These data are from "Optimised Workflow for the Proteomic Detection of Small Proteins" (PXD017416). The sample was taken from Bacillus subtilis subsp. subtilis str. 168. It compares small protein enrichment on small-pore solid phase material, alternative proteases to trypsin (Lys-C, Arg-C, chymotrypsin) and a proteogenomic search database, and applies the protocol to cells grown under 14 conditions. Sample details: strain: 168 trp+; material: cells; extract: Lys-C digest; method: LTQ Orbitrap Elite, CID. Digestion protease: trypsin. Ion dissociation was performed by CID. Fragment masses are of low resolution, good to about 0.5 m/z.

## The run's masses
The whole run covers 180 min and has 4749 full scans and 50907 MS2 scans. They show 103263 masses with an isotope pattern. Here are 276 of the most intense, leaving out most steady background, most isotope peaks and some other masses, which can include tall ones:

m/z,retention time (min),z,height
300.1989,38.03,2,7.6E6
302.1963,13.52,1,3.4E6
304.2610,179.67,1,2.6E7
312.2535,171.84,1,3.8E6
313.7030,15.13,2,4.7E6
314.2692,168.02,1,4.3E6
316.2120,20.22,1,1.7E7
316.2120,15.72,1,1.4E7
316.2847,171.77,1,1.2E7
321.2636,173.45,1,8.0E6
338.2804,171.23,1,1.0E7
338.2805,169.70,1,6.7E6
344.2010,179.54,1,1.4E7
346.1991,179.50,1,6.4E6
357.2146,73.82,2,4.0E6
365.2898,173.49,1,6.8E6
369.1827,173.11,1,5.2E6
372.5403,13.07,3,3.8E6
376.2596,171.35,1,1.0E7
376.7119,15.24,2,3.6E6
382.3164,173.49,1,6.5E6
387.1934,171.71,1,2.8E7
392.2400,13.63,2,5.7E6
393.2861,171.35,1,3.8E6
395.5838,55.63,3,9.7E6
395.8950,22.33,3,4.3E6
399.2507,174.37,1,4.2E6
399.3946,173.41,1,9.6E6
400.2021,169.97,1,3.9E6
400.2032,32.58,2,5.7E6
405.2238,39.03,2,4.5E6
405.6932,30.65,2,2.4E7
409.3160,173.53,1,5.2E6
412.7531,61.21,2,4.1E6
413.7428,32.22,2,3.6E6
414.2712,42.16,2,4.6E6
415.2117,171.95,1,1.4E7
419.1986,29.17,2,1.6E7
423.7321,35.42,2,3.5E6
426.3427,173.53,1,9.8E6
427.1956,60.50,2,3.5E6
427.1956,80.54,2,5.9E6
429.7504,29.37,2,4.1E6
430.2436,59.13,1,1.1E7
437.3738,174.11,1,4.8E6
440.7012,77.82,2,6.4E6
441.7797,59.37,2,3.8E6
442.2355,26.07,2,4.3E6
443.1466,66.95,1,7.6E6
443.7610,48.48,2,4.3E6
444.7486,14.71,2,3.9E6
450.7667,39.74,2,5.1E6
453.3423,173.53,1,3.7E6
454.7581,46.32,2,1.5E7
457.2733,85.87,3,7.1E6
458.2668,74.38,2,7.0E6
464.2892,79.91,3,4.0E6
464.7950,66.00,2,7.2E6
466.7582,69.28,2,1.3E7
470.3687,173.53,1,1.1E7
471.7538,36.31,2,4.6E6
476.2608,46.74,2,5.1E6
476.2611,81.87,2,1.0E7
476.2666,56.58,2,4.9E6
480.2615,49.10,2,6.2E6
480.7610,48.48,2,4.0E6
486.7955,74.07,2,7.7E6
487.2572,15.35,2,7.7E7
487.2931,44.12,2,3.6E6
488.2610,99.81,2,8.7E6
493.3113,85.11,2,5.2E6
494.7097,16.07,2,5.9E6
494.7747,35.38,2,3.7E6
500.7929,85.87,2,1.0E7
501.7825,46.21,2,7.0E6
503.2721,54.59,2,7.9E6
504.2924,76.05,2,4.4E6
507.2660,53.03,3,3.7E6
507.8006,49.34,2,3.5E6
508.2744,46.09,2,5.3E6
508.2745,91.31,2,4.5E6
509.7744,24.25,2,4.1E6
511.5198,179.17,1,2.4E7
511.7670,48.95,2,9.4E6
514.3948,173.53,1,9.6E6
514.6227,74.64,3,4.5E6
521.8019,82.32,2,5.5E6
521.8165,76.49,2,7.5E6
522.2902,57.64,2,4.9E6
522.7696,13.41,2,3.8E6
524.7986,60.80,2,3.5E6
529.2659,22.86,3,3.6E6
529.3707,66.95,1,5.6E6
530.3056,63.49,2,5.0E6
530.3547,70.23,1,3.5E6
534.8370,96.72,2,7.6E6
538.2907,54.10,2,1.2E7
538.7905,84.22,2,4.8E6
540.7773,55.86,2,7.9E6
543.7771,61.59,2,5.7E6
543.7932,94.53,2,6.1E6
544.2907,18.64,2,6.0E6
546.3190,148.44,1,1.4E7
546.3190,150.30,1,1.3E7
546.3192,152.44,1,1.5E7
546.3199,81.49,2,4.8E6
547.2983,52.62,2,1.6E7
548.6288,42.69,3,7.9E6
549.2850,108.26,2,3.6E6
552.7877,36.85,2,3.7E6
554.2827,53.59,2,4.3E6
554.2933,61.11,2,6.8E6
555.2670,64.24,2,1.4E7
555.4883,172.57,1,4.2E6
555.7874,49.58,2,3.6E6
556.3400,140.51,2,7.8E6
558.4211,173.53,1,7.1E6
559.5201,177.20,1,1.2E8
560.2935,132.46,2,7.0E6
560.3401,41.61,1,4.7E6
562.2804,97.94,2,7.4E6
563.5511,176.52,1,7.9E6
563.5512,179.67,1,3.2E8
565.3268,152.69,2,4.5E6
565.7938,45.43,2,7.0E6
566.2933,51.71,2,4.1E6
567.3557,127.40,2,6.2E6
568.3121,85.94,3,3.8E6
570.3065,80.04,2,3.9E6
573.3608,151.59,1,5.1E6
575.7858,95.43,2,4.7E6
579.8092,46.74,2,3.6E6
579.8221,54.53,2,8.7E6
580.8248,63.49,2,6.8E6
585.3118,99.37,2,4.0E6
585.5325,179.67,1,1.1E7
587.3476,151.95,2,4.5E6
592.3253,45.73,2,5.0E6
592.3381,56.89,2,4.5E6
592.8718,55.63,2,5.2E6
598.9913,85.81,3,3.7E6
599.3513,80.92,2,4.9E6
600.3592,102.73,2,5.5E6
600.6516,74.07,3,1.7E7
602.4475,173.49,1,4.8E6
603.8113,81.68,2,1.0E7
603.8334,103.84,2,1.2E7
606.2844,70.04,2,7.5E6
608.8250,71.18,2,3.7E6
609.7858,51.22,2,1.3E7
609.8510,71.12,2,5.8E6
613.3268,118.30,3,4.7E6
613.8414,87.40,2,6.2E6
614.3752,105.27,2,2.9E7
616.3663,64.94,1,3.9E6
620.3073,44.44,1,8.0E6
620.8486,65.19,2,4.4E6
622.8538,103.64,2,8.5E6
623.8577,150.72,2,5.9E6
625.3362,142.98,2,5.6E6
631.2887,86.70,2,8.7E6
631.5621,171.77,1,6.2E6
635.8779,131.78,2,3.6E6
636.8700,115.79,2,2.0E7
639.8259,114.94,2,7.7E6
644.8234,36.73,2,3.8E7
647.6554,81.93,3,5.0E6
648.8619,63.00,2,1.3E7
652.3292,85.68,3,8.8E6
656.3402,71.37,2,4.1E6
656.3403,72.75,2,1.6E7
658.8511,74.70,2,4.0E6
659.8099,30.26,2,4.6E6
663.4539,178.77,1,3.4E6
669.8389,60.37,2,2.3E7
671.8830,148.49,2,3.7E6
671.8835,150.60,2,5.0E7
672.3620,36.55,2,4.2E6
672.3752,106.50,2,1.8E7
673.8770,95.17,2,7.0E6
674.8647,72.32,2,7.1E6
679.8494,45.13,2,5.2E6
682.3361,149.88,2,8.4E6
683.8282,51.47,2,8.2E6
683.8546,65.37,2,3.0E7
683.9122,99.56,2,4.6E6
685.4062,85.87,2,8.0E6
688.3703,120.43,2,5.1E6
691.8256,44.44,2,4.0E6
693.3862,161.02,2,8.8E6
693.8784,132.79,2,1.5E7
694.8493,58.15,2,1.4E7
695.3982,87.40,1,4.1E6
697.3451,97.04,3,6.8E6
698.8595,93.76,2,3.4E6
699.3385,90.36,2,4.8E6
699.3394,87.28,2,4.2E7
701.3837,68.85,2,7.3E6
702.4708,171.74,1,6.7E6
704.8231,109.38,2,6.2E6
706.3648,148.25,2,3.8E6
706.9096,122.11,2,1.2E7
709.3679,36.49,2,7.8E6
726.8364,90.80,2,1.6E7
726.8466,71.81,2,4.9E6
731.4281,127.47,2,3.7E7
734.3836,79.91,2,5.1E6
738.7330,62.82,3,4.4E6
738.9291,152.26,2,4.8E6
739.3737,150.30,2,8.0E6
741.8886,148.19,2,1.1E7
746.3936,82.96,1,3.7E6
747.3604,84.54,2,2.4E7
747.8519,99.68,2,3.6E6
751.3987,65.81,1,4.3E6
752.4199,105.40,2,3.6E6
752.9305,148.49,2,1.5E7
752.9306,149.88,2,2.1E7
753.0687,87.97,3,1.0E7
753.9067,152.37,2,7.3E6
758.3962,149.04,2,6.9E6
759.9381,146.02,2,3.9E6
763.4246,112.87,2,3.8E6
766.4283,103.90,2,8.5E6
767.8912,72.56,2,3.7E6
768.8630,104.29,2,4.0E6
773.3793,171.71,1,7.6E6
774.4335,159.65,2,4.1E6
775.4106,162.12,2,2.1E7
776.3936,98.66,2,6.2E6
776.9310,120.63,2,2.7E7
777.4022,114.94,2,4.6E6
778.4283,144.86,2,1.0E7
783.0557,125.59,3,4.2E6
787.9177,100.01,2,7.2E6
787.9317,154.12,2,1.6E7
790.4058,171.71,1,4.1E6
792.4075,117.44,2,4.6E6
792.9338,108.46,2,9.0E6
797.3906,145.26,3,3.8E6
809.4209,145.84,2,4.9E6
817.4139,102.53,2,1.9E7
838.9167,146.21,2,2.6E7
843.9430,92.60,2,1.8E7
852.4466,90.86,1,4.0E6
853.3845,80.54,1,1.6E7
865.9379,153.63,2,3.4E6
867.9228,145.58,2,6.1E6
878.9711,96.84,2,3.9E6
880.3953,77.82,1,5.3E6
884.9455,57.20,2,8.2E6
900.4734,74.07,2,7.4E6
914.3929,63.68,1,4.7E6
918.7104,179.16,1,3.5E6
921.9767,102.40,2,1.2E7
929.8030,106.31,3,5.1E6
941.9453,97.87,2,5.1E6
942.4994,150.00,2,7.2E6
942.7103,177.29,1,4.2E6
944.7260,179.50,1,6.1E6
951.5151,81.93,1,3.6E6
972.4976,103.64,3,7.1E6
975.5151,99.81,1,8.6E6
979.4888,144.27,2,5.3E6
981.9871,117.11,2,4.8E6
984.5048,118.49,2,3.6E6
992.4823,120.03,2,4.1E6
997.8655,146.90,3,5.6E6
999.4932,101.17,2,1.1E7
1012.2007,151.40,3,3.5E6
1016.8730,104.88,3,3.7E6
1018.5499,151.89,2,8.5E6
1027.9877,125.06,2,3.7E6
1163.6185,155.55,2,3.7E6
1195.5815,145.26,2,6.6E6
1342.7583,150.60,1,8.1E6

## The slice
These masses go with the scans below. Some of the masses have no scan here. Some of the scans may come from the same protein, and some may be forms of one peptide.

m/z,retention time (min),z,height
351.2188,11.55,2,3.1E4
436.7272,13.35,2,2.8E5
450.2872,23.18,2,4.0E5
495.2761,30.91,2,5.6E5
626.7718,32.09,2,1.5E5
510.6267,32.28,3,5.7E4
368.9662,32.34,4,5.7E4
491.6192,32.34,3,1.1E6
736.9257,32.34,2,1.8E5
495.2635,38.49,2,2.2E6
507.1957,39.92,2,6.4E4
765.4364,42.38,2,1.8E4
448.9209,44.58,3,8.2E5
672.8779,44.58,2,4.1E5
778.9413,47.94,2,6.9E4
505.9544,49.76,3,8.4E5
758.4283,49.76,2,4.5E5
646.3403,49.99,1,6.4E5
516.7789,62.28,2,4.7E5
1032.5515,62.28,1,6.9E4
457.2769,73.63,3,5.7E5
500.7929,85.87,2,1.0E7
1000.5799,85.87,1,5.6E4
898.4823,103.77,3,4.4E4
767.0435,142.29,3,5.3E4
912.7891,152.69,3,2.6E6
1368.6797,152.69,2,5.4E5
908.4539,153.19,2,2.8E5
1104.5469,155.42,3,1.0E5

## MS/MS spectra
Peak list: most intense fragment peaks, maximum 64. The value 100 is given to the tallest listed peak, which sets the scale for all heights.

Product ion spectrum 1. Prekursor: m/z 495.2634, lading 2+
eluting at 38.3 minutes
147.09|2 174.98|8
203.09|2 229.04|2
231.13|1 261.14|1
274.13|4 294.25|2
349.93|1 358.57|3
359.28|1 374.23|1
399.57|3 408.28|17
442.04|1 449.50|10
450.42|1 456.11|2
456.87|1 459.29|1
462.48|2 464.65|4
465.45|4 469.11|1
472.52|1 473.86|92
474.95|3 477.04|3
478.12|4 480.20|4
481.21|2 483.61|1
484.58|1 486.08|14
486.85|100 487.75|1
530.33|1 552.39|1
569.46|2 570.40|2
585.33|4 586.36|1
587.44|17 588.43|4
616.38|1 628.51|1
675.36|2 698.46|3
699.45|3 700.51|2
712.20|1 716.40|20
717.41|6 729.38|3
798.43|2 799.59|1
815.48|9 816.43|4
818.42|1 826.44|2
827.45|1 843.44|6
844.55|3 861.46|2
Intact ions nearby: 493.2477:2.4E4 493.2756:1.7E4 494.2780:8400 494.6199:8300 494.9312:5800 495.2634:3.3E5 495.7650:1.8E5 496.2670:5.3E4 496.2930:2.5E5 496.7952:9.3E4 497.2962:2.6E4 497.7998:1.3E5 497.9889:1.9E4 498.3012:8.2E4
Putative peptide: (carb)-MVEGRLNK (very likely)
Matched peaks: y(5) = 587.44; y(6) +E = 716.40; y(7) +V = 815.48; y(7)(2+) = 408.28; b(1) +(carb)-M = 174.98; b(2) +V = 274.13; b(6) = 729.38; b(7) +N = 843.44; y(5)-17 = 570.40; y(6)-18 = 698.46; y(6)-17 = 699.45; y(7)-17 = 798.43; b(7)-17 = 826.44; p-18(2+) = 486.08; y(5) M+1 = 588.43; y(6)-17 M+1 = 700.51; y(6) M+1 = 717.41; y(7)-17 M+1 = 799.59; y(7) M+1 = 816.43; b(7)-17 M+1 = 827.45; b(7) M+1 = 844.55

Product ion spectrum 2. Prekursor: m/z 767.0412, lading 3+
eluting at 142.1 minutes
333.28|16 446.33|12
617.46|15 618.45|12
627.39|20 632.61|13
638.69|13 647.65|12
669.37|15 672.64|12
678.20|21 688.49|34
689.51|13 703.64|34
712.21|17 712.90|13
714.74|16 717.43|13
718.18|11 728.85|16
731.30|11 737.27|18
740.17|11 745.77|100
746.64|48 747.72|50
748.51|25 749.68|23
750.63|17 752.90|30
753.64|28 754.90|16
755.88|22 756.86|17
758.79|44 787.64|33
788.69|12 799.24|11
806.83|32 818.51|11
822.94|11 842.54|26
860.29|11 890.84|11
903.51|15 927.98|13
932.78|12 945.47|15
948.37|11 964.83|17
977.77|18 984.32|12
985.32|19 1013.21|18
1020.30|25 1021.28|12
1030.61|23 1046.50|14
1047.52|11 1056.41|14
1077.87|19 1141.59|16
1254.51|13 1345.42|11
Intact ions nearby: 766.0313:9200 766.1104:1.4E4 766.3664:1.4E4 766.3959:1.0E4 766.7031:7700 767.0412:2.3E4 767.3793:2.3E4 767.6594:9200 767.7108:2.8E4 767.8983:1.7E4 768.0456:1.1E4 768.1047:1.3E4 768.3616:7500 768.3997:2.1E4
Putative peptide: MENGSTVEEYITSAVAK(carb)IGEK (very likely)
Matched peaks: y(3) +GEK = 333.28; y(4) +I = 446.33; y(5) +K(carb) = 617.46; y(6) +A = 688.49; y(7) +V = 787.64; y(9) +SA = 945.47; y(19)(2+) = 1020.30; b(11)(2+) = 627.39; b(12)(2+) +T = 678.20; b(15)(2+) +SAV = 806.83; b(18)(2+) +AK(carb)I = 984.32; y(6) M+1 = 689.51; y(7) M+1 = 788.69

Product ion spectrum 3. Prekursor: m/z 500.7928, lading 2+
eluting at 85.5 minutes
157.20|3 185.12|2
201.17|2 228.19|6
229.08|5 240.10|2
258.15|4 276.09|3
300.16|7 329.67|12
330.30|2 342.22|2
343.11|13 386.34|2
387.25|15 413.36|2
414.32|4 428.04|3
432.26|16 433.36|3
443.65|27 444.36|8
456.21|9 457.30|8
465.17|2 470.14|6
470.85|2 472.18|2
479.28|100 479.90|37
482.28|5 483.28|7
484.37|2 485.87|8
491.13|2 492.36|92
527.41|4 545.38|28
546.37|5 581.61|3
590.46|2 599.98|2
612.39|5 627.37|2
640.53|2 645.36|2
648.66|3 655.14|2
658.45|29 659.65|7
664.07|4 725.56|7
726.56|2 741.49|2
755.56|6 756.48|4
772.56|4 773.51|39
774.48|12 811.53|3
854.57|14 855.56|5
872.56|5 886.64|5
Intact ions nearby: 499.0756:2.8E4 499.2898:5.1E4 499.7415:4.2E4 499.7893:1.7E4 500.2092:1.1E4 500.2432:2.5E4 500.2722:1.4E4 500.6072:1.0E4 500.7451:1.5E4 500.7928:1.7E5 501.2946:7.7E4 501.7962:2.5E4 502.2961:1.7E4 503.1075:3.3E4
Putative peptide: (carb)-AIDLLREK (very likely)
Matched peaks: y(2) +EK = 276.09; y(3) +R = 432.26; y(4) +L = 545.38; y(5) +L = 658.45; y(5)(2+) = 329.67; y(6) +D = 773.51; y(6)(2+) = 387.25; y(7) +I = 886.64; y(7)(2+) = 443.65; b(2) +(carb)-AI = 228.19; b(3) +D = 343.11; b(4) +L = 456.21; b(6) +LR = 725.56; b(7) +E = 854.57; y(2)-18 = 258.15; y(3)-18 = 414.32; y(4)-18 = 527.41; y(6)-18 = 755.56; y(3) M+1 = 433.36; y(4) M+1 = 546.37; y(5) M+1 = 659.65; b(6) M+1 = 726.56; y(6) M+1 = 774.48; b(7) M+1 = 855.56

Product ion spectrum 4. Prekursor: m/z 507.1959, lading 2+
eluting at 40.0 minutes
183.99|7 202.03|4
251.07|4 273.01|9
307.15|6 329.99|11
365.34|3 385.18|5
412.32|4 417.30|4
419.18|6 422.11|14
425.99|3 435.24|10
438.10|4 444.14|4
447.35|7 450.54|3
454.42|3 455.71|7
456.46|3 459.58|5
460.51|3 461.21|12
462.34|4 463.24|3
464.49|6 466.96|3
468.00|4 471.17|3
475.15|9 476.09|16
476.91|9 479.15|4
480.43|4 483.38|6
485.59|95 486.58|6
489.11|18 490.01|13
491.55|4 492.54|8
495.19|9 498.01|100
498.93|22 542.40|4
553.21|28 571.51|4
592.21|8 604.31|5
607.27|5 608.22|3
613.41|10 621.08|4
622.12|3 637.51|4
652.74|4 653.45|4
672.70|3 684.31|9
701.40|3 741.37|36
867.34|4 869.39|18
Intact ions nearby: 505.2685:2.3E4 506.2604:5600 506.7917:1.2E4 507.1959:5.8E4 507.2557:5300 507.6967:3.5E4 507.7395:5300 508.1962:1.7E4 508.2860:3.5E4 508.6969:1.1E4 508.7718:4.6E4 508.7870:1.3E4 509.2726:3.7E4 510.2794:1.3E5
Putative peptide: (carb)-TGAGMMDC(cam)K (very likely)
Matched peaks: y(2) +C(cam)K = 307.15; y(3) +D = 422.11; y(4) +M = 553.21; y(5) +M = 684.31; y(6) +G = 741.37; y(8) +GA = 869.39; y(8)(2+) = 435.24; b(2) +(carb)-TG = 202.03; b(3) +A = 273.01; b(4) +G = 329.99; b(5) +M = 461.21; b(6) +M = 592.21; b(8) +DC(cam) = 867.34; b(2)-18 = 183.99; p-18(2+) = 498.01; b(5) M+1 = 462.34

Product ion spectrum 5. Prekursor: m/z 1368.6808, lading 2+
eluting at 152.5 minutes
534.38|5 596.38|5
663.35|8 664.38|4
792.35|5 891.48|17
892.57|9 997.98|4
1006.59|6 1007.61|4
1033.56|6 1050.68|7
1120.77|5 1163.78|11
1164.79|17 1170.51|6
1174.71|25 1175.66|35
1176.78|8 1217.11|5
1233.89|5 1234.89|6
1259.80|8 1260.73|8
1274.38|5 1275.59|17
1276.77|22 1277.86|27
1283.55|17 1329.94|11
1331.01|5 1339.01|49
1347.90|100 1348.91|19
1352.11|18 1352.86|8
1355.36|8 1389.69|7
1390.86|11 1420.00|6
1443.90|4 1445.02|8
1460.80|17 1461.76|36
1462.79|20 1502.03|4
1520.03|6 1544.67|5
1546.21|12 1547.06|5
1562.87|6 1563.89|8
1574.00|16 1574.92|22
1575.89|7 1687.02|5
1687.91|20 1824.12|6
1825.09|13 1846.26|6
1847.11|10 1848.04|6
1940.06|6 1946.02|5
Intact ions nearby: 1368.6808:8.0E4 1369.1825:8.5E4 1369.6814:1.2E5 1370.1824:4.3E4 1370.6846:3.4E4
Putative peptide: (carb)-ELLNTLADHLLANTPADVEEAMGQK (likely)
Matched peaks: y(5) = 534.38; y(6) +E = 663.35; y(7) +E = 792.35; y(8) +V = 891.48; y(9) +D = 1006.59; y(11) +PA = 1174.71; y(12) +T = 1275.59; y(13) +N = 1389.69; y(14) +A = 1460.80; y(15) +L = 1574.00; y(16) +L = 1687.02; y(17) +H = 1824.12; b(9) = 1050.68; b(10) +L = 1163.78; b(11) +L = 1276.77; b(12) +A = 1347.90; b(13) +N = 1461.76; b(14) +T = 1562.87; b(17) +PAD = 1846.26; b(5)-18 = 596.38; b(9)-17 = 1033.56; b(11)-17 = 1259.80; b(12)-18 = 1329.94; b(13)-17 = 1445.02; y(6) M+1 = 664.38; y(8) M+1 = 892.57; y(9) M+1 = 1007.61; b(12)-18 M+1 = 1331.01; b(12) M+1 = 1348.91; b(13) M+1 = 1462.79

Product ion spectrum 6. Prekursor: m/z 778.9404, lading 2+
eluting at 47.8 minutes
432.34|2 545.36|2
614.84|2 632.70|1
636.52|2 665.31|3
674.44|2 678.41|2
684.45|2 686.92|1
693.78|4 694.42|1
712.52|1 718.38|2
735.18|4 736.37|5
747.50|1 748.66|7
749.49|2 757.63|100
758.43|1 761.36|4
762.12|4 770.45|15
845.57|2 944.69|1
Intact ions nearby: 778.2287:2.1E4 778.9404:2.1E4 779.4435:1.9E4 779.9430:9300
Putative peptide: no reliable match

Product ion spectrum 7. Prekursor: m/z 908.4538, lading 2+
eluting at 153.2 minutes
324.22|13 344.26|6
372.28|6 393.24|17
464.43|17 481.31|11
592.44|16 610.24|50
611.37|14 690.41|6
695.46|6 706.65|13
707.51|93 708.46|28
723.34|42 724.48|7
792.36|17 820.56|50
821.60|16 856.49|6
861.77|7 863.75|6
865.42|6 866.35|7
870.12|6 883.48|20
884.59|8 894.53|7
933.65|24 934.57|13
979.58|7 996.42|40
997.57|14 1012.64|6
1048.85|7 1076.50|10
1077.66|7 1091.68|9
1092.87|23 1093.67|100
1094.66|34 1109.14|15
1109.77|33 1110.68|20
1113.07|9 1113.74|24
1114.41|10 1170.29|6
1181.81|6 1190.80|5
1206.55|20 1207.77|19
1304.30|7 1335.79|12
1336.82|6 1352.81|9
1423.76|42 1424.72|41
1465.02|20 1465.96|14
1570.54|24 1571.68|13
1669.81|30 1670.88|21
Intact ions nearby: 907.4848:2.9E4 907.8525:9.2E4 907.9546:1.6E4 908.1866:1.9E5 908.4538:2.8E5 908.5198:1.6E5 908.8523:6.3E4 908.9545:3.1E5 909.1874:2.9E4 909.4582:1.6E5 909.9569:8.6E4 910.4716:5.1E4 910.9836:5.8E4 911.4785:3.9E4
Putative peptide: (cam)-FFEEIC(cam)LLDQAFVK (likely)
Matched peaks: y(3) +FVK = 393.24; y(4) +A = 464.43; y(5) +Q = 592.44; y(6) +D = 707.51; y(7) +L = 820.56; y(8) +L = 933.65; y(9) +C(cam) = 1093.67; y(11) +EI = 1335.79; y(12) +E = 1465.02; b(3) +(cam)-FFE = 481.31; b(4) +E = 610.24; b(5) +I = 723.34; b(6) +C(cam) = 883.48; b(7) +L = 996.42; b(8) +L = 1109.77; b(10) +DQ = 1352.81; b(11) +A = 1423.76; b(13) +FV = 1669.81; y(6)-17 = 690.41; b(6)-18 = 865.42; b(6)-17 = 866.35; b(7)-17 = 979.58; b(8)-18 = 1091.68; a(2) = 324.22; a(5) = 695.46; b(9)-18 or y(10) = 1206.55; b(4) M+1 = 611.37; y(6) M+1 = 708.46; b(5) M+1 = 724.48; y(7) M+1 = 821.60; b(6) M+1 = 884.59; y(8) M+1 = 934.57; b(7) M+1 = 997.57; y(9) M+1 = 1094.66; b(8) M+1 = 1110.68; y(11) M+1 = 1336.82; b(11) M+1 = 1424.72; y(12) M+1 = 1465.96; b(13) M+1 = 1670.88

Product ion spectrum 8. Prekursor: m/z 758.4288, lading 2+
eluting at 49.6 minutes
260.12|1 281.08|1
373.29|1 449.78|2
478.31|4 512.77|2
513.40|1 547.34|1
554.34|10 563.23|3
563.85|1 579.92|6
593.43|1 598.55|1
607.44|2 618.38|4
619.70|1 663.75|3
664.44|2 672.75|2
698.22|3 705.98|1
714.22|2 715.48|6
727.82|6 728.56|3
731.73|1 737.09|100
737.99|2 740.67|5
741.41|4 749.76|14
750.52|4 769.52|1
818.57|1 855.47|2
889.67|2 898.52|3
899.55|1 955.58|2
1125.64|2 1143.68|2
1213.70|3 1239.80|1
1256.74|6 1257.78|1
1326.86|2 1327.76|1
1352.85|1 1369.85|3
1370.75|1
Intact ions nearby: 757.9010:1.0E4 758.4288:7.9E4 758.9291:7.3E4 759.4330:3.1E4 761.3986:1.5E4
Putative peptide: (carb)-KADRIAAEGSTLIK (toss-up) or K(carb)ADRIAAEGSTLIK (long shot)
Matched peaks for the first candidate: y(6) = 618.38; y(11)(2+) = 579.92; b(6) = 698.22; b(8) +AE = 898.52; b(9)(2+) +G = 478.31; b(11) +ST = 1143.68; b(13) +LI = 1369.85; a(7) = 741.41; p-18(2+) = 749.76; b(8) M+1 = 899.55; b(13) M+1 = 1370.75

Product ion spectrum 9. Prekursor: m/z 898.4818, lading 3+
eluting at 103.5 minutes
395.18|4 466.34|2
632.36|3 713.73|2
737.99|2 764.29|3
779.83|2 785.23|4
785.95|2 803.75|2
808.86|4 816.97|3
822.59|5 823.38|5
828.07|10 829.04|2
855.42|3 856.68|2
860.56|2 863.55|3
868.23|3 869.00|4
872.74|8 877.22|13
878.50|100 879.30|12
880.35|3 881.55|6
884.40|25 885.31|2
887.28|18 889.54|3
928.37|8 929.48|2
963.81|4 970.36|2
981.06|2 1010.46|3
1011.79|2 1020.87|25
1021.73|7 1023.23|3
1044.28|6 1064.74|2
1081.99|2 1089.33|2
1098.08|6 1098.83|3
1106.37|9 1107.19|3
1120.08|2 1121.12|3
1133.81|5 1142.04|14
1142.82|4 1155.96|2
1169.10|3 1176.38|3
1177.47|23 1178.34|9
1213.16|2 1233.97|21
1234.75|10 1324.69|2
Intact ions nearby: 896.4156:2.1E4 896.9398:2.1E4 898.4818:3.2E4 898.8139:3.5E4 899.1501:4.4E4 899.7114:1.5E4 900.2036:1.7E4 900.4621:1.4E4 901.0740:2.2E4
Putative peptide: QVIAAK(carb)NATVQTFVRYEVGEGIEK (very likely)
Matched peaks: y(6) = 632.36; y(8) +EV = 860.56; y(14)(2+) = 828.07; y(15)(2+) +V = 877.22; y(16)(2+) +T = 928.37; y(18)(2+) +NA = 1020.87; y(19)(2+) +K(carb) = 1106.37; y(20)(2+) +A = 1142.04; y(21)(2+) +A = 1177.47; y(22)(2+) +I = 1233.97; b(4)-17 = 395.18

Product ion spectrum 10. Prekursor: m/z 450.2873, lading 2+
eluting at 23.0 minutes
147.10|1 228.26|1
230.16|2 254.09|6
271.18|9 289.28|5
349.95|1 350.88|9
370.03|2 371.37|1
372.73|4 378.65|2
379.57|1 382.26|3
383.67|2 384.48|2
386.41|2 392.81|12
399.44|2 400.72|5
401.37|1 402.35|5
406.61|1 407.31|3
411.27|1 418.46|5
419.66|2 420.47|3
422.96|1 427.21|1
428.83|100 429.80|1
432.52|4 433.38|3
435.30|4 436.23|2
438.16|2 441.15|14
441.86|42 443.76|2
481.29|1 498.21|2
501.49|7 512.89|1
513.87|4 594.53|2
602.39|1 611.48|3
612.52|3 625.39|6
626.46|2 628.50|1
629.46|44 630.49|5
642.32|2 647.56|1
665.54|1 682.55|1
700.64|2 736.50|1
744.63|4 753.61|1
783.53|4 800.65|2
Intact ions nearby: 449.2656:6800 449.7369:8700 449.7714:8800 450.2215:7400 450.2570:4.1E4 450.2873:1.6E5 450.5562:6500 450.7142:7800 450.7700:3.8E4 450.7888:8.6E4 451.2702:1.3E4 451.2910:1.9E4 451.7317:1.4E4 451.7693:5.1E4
Putative peptide: VK(carb)QVIAAK (likely) or (carb)-VKQVIAAK (long shot)
Matched peaks for the first candidate: y(3) +AAK = 289.28; y(4) +I = 402.35; y(5) +V = 501.49; y(6) +Q = 629.46; b(2) +VK(carb) = 271.18; b(3) +Q = 399.44; b(5) +VI = 611.48; y(7)-17 = 783.53; b(3)-17 = 382.26; b(5)-17 = 594.53; p-18(2+) = 441.15; y(6) M+1 = 630.49

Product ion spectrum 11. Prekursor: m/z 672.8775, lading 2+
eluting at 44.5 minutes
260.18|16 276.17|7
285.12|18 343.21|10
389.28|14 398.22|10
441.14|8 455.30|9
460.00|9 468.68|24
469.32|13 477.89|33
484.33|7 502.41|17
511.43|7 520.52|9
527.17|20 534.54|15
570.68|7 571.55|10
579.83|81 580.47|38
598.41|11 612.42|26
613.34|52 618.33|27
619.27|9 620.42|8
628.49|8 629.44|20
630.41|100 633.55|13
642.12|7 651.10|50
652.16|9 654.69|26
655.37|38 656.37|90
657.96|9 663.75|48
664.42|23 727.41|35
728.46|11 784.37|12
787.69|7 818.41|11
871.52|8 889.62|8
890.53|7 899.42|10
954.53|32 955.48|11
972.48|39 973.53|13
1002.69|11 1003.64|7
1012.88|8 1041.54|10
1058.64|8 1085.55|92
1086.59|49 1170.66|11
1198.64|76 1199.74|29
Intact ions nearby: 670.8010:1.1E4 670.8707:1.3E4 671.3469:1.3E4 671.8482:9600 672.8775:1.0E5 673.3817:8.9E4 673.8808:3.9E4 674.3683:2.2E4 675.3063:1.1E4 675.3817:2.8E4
Putative peptide: ADRIAAEGSTLIK (near certain)
Matched peaks: y(2) +IK = 260.18; y(6) = 618.33; y(8) +AE = 818.41; y(9) +A = 889.62; y(10) +I = 1002.69; y(11)(2+) +R = 579.83; b(3) +ADR = 343.21; b(5) +IA = 527.17; b(6) +A = 598.41; b(7) +E = 727.41; b(8) +G = 784.37; b(10) +ST = 972.48; b(11) +L = 1085.55; b(12) +I = 1198.64; b(10)-18 = 954.53; a(12) = 1170.66; b(9) or y(9)-18 = 871.52; p-18(2+) = 663.75; y(6) M+1 = 619.27; b(7) M+1 = 728.46; b(10) M+1 = 973.53; y(10) M+1 = 1003.64; b(11) M+1 = 1086.59; b(12) M+1 = 1199.74

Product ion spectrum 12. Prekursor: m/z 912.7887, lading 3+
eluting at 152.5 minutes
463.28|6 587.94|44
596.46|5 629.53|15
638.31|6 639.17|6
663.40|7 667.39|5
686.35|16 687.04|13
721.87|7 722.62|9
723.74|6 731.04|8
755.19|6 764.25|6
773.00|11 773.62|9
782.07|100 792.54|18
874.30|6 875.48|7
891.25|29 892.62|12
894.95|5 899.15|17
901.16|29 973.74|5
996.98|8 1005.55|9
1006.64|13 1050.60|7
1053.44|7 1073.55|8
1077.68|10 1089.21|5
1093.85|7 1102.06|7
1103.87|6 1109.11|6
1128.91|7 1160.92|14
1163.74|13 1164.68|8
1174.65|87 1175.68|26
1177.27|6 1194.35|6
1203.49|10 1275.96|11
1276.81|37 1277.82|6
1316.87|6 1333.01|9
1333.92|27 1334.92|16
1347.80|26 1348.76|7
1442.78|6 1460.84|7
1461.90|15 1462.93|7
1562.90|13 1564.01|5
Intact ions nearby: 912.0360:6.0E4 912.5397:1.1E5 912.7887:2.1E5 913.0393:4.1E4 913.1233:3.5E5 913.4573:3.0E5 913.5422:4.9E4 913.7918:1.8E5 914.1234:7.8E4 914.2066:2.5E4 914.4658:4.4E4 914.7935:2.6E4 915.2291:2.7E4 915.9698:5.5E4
Putative peptide: (carb)-ELLNTLADHLLANTPADVEEAMGQK (likely)
Matched peaks: y(4) = 463.28; y(6) +EA = 663.40; y(7) +E = 792.54; y(9) +DV = 1006.64; y(10) +A = 1077.68; y(11) +P = 1174.65; y(11)(2+) = 587.94; y(14) +ANT = 1460.84; y(14)(2+) = 731.04; y(19)(2+) = 1005.55; b(9) = 1050.60; b(10) +L = 1163.74; b(11) +L = 1276.81; b(11)(2+) = 639.17; b(12) +A = 1347.80; b(13) +N = 1461.90; b(14) +T = 1562.90; b(14)(2+) = 782.07; b(22)(2+) = 1203.49; y(12)-18(2+) = 629.53; y(14)-18 = 1442.78; y(22)-18(2+) = 1160.92; b(5)-18 = 596.46; b(14)-18(2+) = 773.00; b(22)-18(2+) = 1194.35; b(13)-18(2+) or y(14)-17(2+) = 722.62; b(10) M+1 = 1164.68; y(11) M+1 = 1175.68; b(11) M+1 = 1277.82; b(12) M+1 = 1348.76; b(13) M+1 = 1462.93; b(14) M+1 = 1564.01

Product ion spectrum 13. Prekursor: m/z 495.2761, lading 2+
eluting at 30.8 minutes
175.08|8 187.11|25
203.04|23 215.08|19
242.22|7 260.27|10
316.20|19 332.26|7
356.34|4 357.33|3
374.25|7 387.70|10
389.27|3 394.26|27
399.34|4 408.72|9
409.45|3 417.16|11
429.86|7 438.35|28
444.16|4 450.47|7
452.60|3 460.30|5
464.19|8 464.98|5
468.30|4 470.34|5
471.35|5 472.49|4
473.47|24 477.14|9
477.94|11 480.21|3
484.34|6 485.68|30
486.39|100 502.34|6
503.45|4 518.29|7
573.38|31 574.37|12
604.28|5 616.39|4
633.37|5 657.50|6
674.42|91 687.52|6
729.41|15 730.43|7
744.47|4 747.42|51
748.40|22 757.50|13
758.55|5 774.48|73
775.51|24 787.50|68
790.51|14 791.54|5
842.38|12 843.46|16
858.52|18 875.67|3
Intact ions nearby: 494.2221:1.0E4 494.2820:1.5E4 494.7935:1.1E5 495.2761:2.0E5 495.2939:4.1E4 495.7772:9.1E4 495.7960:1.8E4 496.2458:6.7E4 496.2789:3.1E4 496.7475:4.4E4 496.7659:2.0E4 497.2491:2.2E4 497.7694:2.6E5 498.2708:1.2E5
Putative peptide: MAITAQQVK (near certain)
Matched peaks: y(3) +QVK = 374.25; y(4) +Q = 502.34; y(5) +A = 573.38; y(6) +T = 674.42; y(7) +I = 787.50; y(7)(2+) = 394.26; y(8) +A = 858.52; y(8)(2+) = 429.86; b(2) +MA = 203.04; b(3) +I = 316.20; b(4) +T = 417.16; b(6) +AQ = 616.39; b(7) +Q = 744.47; b(8) +V = 843.46; y(3)-18 = 356.34; y(4)-18 = 484.34; b(5)-18 = 470.34; a(2) = 175.08; a(4) = 389.27; a(5) = 460.30; p-18(2+) = 486.39; y(5) M+1 = 574.37

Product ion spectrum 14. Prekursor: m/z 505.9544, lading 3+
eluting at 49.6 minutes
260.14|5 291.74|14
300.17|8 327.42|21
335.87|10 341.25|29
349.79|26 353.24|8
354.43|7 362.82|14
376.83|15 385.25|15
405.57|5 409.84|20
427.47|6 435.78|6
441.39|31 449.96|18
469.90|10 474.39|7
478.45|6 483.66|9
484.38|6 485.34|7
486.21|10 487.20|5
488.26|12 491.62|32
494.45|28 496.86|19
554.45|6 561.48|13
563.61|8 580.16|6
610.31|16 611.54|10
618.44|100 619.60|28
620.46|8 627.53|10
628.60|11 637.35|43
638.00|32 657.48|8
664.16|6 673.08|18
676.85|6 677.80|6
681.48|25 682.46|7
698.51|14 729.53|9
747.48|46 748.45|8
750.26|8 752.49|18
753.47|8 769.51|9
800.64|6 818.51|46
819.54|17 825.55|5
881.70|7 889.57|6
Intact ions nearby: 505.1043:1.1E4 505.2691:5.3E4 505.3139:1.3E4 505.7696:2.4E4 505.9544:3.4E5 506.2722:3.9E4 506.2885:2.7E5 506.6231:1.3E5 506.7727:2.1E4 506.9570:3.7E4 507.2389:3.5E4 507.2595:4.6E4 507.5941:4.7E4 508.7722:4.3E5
Putative peptide: (carb)-KADRIAAEGSTLIK (toss-up) or K(carb)ADRIAAEGSTLIK (toss-up)
Matched peaks for the first candidate: y(2) +IK = 260.14; y(4) +TL = 474.39; y(5) +S = 561.48; y(6) +G = 618.44; y(7) +E = 747.48; y(8) +A = 818.51; y(8)(2+) = 409.84; y(9) +A = 889.57; y(11)(2+) +RI = 580.16; y(12)(2+) +D = 637.35; y(13)(2+) +A = 673.08; b(5) = 627.53; b(6) +A = 698.51; b(6)(2+) = 349.79; b(7) +A = 769.51; b(7)(2+) = 385.25; b(8)(2+) +E = 449.96; b(9)(2+) +G = 478.45; b(5)-17 = 610.31; b(6)-17 = 681.48; y(6) M+1 = 619.60; b(6)-17 M+1 = 682.46; y(7) M+1 = 748.45; y(8) M+1 = 819.54

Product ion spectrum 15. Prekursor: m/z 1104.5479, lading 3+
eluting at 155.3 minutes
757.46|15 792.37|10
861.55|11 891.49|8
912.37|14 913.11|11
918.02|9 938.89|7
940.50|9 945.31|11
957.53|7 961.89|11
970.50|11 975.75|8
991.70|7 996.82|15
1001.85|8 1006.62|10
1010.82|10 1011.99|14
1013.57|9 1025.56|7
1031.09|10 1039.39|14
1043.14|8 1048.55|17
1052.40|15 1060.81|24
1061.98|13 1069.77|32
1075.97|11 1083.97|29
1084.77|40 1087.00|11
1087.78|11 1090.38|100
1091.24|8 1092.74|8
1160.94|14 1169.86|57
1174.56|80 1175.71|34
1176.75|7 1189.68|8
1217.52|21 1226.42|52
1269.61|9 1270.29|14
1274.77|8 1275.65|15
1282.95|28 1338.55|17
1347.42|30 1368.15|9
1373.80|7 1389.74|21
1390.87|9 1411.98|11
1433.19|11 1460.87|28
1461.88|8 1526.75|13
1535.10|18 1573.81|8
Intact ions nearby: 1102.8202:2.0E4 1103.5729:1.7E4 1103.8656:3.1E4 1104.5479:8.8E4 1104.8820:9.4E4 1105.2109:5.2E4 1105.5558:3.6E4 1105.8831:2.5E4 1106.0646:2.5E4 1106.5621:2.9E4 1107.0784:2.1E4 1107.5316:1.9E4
Putative peptide: no peptide assigned

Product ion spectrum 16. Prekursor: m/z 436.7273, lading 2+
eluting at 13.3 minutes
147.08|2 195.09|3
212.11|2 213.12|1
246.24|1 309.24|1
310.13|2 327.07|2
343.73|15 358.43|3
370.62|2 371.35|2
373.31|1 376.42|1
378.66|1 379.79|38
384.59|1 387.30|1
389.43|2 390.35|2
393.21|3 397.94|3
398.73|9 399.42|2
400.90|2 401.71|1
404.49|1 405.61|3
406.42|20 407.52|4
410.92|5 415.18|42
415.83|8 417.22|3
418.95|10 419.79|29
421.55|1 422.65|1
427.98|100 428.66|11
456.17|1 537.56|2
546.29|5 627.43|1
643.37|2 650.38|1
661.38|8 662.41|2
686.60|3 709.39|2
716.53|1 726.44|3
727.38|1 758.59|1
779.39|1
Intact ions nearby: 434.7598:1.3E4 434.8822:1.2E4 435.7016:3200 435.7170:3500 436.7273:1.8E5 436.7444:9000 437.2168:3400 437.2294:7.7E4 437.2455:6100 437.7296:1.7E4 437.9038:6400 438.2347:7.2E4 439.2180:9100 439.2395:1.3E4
Putative peptide: NPDEK(carb)VK (very likely)
Matched peaks: y(1) +K = 147.08; y(3) +K(carb)V = 417.22; y(4) +E = 546.29; y(5) +D = 661.38; y(6)(2+) +P = 379.79; b(2) +NP = 212.11; b(6) = 726.44; b(2)-17 = 195.09; p-18(2+) = 427.98; p-17(2+) = 428.66; y(5) M+1 = 662.41; b(6) M+1 = 727.38

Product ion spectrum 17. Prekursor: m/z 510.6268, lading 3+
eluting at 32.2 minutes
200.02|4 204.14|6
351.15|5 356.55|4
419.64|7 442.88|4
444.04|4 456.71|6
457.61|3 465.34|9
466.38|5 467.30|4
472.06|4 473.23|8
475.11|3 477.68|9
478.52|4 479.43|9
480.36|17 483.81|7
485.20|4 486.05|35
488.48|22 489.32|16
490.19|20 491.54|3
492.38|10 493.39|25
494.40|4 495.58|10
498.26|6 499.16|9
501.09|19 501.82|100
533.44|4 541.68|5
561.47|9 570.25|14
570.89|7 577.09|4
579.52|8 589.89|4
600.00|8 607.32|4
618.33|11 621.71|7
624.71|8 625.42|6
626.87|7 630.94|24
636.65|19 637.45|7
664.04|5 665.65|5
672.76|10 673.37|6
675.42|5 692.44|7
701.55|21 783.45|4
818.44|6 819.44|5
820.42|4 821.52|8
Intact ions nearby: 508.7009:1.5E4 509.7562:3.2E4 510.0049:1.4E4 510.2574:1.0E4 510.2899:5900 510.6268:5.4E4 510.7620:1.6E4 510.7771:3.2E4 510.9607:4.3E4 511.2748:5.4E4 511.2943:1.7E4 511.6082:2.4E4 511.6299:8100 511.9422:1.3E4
Putative peptide: (cam)-KADRIAAEGSTLIK (long shot) or KAD(cam)RIAAEGSTLIK (long shot)
Matched peaks for the first candidate: y(5) = 561.47; y(6) +G = 618.33; y(8) +AE = 818.44; y(10)(2+) +IA = 501.82; y(13)(2+) +ADR = 672.76; b(7) = 783.45; b(11)-18(2+) = 570.25

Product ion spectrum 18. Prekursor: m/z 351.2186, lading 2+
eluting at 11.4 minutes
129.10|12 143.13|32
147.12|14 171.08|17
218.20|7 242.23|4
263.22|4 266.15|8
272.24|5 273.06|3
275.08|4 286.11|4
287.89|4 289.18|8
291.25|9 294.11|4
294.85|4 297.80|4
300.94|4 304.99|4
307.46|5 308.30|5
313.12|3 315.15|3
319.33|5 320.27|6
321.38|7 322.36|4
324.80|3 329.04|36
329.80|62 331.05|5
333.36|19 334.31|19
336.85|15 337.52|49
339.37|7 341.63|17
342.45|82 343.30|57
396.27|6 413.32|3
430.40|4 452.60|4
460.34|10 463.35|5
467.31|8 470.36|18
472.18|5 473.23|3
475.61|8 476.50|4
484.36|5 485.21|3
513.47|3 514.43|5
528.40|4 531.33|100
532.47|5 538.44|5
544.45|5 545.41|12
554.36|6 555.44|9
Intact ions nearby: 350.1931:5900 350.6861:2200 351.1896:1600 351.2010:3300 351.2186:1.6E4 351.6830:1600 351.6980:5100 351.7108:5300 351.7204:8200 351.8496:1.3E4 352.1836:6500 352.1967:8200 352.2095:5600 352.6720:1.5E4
Putative peptide: GIAK(carb)AAK (very likely)
Matched peaks: y(1) +K = 147.12; y(2) +A = 218.20; y(3) +A = 289.18; y(4) +K(carb) = 460.34; y(5) +A = 531.33; b(2) +GI = 171.08; b(3) +A = 242.23; b(4) +K(carb) = 413.32; b(5) +A = 484.36; b(6) +A = 555.44; y(1)-18 = 129.10; b(4)-17 = 396.27; b(5)-17 = 467.31; a(2) = 143.13; p-18(2+) = 342.45; y(5) M+1 = 532.47

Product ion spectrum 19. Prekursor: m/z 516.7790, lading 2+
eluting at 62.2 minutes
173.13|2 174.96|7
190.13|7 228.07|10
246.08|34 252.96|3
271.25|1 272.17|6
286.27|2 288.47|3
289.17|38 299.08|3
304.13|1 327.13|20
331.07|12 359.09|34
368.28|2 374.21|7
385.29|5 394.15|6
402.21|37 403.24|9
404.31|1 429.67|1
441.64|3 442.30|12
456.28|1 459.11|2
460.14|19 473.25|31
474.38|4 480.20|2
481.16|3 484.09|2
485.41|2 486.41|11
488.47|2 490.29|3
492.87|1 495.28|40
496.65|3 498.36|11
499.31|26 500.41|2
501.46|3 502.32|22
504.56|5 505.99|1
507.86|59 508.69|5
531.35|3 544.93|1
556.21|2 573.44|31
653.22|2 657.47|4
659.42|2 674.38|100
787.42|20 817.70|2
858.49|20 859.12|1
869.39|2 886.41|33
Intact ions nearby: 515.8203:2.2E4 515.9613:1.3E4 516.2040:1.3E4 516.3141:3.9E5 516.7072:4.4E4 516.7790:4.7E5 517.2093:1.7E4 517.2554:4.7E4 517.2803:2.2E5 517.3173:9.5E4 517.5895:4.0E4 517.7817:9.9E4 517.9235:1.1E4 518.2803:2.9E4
Relative to scan 13, this peptide measures about 43.01 Da heavier. The peaks in common include scan 13's y(3), y(4), y(5), y(6), y(7) and y(8). Shifted by that mass: that scan's b(3) to 359.09, b(4) to 460.14, b(6) to 659.42, b(8) to 886.41.
Putative peptide: (carb)-MAITAQQVK (very likely)
Matched peaks: y(3) +QVK = 374.21; y(4) +Q = 502.32; y(5) +A = 573.44; y(6) +T = 674.38; y(7) +I = 787.42; y(8) +A = 858.49; b(1) +(carb)-M = 174.96; b(3) +AI = 359.09; b(4) +T = 460.14; b(5) +A = 531.35; b(6) +Q = 659.42; b(8) +QV = 886.41; y(5)-17 = 556.21; b(2)-18 = 228.07; b(4)-18 = 442.30; a(3) = 331.07; b(2) or y(2) = 246.08; p-18(2+) = 507.86

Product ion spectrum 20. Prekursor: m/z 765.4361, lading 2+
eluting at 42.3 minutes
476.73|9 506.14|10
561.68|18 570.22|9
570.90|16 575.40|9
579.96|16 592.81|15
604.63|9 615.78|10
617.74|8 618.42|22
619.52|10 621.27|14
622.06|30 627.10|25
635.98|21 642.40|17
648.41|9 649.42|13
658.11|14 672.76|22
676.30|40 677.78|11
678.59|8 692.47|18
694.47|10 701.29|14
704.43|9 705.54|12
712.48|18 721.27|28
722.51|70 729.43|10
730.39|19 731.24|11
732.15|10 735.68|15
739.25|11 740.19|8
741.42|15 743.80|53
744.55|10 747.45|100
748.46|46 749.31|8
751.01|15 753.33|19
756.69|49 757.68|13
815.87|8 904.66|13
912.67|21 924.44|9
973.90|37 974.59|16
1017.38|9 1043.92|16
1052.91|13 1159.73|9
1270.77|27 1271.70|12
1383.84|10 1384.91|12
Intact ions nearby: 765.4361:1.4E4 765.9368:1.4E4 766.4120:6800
Putative peptide: (cam)-KADRIAAEGSTLIK (long shot) or KAD(cam)RIAAEGSTLIK (long shot) or K(cam)ADRIAAEGSTLIK (long shot)
Matched peaks for the first candidate: y(6) = 618.42; y(7) +E = 747.45; b(6) = 712.48; b(8) +AE = 912.67; b(12) = 1270.77; b(13) +I = 1383.84; b(6)-18 = 694.47; p-18(2+) = 756.69; y(6) M+1 = 619.52; y(7) M+1 = 748.46; b(12) M+1 = 1271.70

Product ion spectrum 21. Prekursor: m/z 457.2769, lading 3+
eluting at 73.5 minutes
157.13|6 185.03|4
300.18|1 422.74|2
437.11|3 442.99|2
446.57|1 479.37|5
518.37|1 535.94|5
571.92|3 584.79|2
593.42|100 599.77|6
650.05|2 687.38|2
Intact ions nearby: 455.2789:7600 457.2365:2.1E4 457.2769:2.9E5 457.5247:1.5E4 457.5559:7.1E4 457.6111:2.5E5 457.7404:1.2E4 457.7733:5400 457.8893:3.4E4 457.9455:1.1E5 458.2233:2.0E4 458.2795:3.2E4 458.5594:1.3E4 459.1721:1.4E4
Putative peptide: AIDLLREK(carb)GIAK (long shot)
Matched peaks: y(8)(2+) = 479.37; y(9)(2+) +L = 535.94; y(10)(2+) +D = 593.42; y(11)(2+) +I = 650.05; b(2) +AI = 185.03; b(3) +D = 300.18; a(2) = 157.13

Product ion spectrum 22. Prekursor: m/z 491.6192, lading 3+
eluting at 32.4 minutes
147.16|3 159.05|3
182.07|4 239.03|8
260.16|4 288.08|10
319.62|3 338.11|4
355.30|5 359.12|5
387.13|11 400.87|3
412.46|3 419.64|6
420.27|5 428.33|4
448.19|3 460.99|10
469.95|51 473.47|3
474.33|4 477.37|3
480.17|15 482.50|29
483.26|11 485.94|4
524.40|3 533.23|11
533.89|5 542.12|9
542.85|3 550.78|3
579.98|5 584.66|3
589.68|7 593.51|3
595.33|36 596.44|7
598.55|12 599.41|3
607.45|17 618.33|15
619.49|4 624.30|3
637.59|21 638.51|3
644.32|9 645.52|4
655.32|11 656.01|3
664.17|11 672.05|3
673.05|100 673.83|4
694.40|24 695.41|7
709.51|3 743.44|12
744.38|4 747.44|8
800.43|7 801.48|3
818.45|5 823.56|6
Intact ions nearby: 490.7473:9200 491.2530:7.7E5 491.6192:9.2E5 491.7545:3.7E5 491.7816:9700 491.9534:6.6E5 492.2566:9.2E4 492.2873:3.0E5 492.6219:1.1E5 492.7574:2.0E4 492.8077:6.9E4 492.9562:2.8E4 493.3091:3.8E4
Relative to scan 11, the neutral mass is about 128.10 Da heavier. Shared peaks include scan 11's y(2), y(6), y(8) and y(11)(2+). Shifted by that mass: that scan's b(5) to 655.32 (b(6) here).
Putative peptide: KADRIAAEGSTLIK (near certain)
Matched peaks: y(1) +K = 147.16; y(2) +I = 260.16; y(4) +TL = 474.33; y(6) +GS = 618.33; y(7) +E = 747.44; y(8) +A = 818.45; y(11)(2+) +RIA = 579.98; y(11)(3+) = 387.13; y(12)(2+) +D = 637.59; y(13)(2+) +A = 673.05; b(6) = 655.32; b(8)(2+) +AE = 428.33; b(11)(2+) +GST = 550.78; b(12)(2+) +L = 607.45; b(2)-18 = 182.07; b(12)-18(2+) = 598.55; b(13)(2+) or y(13)-18(2+) = 664.17; y(6) M+1 = 619.49

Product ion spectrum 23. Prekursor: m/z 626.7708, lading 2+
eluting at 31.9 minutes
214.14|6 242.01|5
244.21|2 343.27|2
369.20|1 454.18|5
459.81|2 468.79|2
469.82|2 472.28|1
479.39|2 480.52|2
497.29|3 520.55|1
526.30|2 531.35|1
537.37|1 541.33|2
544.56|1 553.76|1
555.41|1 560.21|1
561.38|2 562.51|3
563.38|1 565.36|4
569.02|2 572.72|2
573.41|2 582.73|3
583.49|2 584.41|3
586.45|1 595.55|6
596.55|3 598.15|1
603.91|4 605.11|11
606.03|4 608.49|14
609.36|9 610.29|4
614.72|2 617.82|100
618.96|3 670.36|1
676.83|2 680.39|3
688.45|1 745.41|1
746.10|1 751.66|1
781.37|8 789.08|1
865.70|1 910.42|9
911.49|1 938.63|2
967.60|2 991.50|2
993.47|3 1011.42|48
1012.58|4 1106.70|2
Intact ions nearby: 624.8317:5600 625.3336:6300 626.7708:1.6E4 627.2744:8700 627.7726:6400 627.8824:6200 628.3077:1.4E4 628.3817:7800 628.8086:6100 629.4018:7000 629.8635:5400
Putative peptide: (cam)-ALTETDGDMDK (likely)
Matched peaks: y(5) = 565.36; y(6) +D = 680.39; y(7) +T = 781.37; y(8) +E = 910.42; y(9) +T = 1011.42; b(5) = 573.41; y(2)-18 = 244.21; y(9)-18 = 993.47; y(9)-18(2+) = 497.29; b(4)-18 = 454.18; a(2) = 214.14; p-18(2+) = 617.82; y(8) M+1 = 911.49; y(9) M+1 = 1012.58

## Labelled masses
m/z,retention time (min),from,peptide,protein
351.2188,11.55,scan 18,GIAK(carb)AAK,tsf (or a close relative)
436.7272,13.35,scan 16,NPDEK(carb)VK,tsf
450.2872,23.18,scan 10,VK(carb)QVIAAK (site uncertain),tsf
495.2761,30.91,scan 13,MAITAQQVK,tsf
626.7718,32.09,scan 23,(cam)-ALTETDGDMDK (uncertain),"tsf, if the peptide is right"
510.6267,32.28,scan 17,(cam)-KADRIAAEGSTLIK (only a guess),"tsf, if the peptide is right"
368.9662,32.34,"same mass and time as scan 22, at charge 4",KADRIAAEGSTLIK,tsf
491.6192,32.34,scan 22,KADRIAAEGSTLIK,tsf
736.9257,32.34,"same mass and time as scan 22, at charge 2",KADRIAAEGSTLIK,tsf
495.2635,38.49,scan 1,(carb)-MVEGRLNK,tsf
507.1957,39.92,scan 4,(carb)-TGAGMMDC(cam)K,tsf
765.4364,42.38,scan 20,(cam)-KADRIAAEGSTLIK (only a guess),"tsf, if the peptide is right"
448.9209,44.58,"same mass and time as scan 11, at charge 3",ADRIAAEGSTLIK,tsf
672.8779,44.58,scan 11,ADRIAAEGSTLIK,tsf
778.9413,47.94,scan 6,unassigned,-
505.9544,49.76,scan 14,(carb)-KADRIAAEGSTLIK (site uncertain),tsf
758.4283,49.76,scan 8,(carb)-KADRIAAEGSTLIK (site uncertain),tsf
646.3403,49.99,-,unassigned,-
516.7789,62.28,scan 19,(carb)-MAITAQQVK,tsf
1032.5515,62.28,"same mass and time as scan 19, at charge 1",(carb)-MAITAQQVK,tsf
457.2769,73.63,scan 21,AIDLLREK(carb)GIAK (only a guess),"tsf, if the peptide is right"
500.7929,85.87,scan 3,(carb)-AIDLLREK,tsf
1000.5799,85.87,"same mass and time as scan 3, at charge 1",(carb)-AIDLLREK,tsf
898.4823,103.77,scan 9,QVIAAK(carb)NATVQTFVRYEVGEGIEK,tsf
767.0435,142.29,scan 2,MENGSTVEEYITSAVAK(carb)IGEK,tsf
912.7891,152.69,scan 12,(carb)-ELLNTLADHLLANTPADVEEAMGQK (uncertain),"tsf, if the peptide is right"
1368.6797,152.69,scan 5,(carb)-ELLNTLADHLLANTPADVEEAMGQK (uncertain),"tsf, if the peptide is right"
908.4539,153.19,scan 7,(cam)-FFEEIC(cam)LLDQAFVK (uncertain),"tsf, if the peptide is right"
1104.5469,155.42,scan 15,unassigned,-

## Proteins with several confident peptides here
- Scans 1, 2, 3, 4, 8, 9, 10, 11, 13, 14, 16, 18, 19 and 22: 11 peptides of Elongation factor Ts (tsf, P80700). These scans cover residues 1-9, 15-23, 36-64, 115-135, 226-233 and 248-278 of its 293 residues. 1 of the peptides could also come from a close relative. Scans 5, 7, 12, 17, 20, 21 and 23 may belong here too.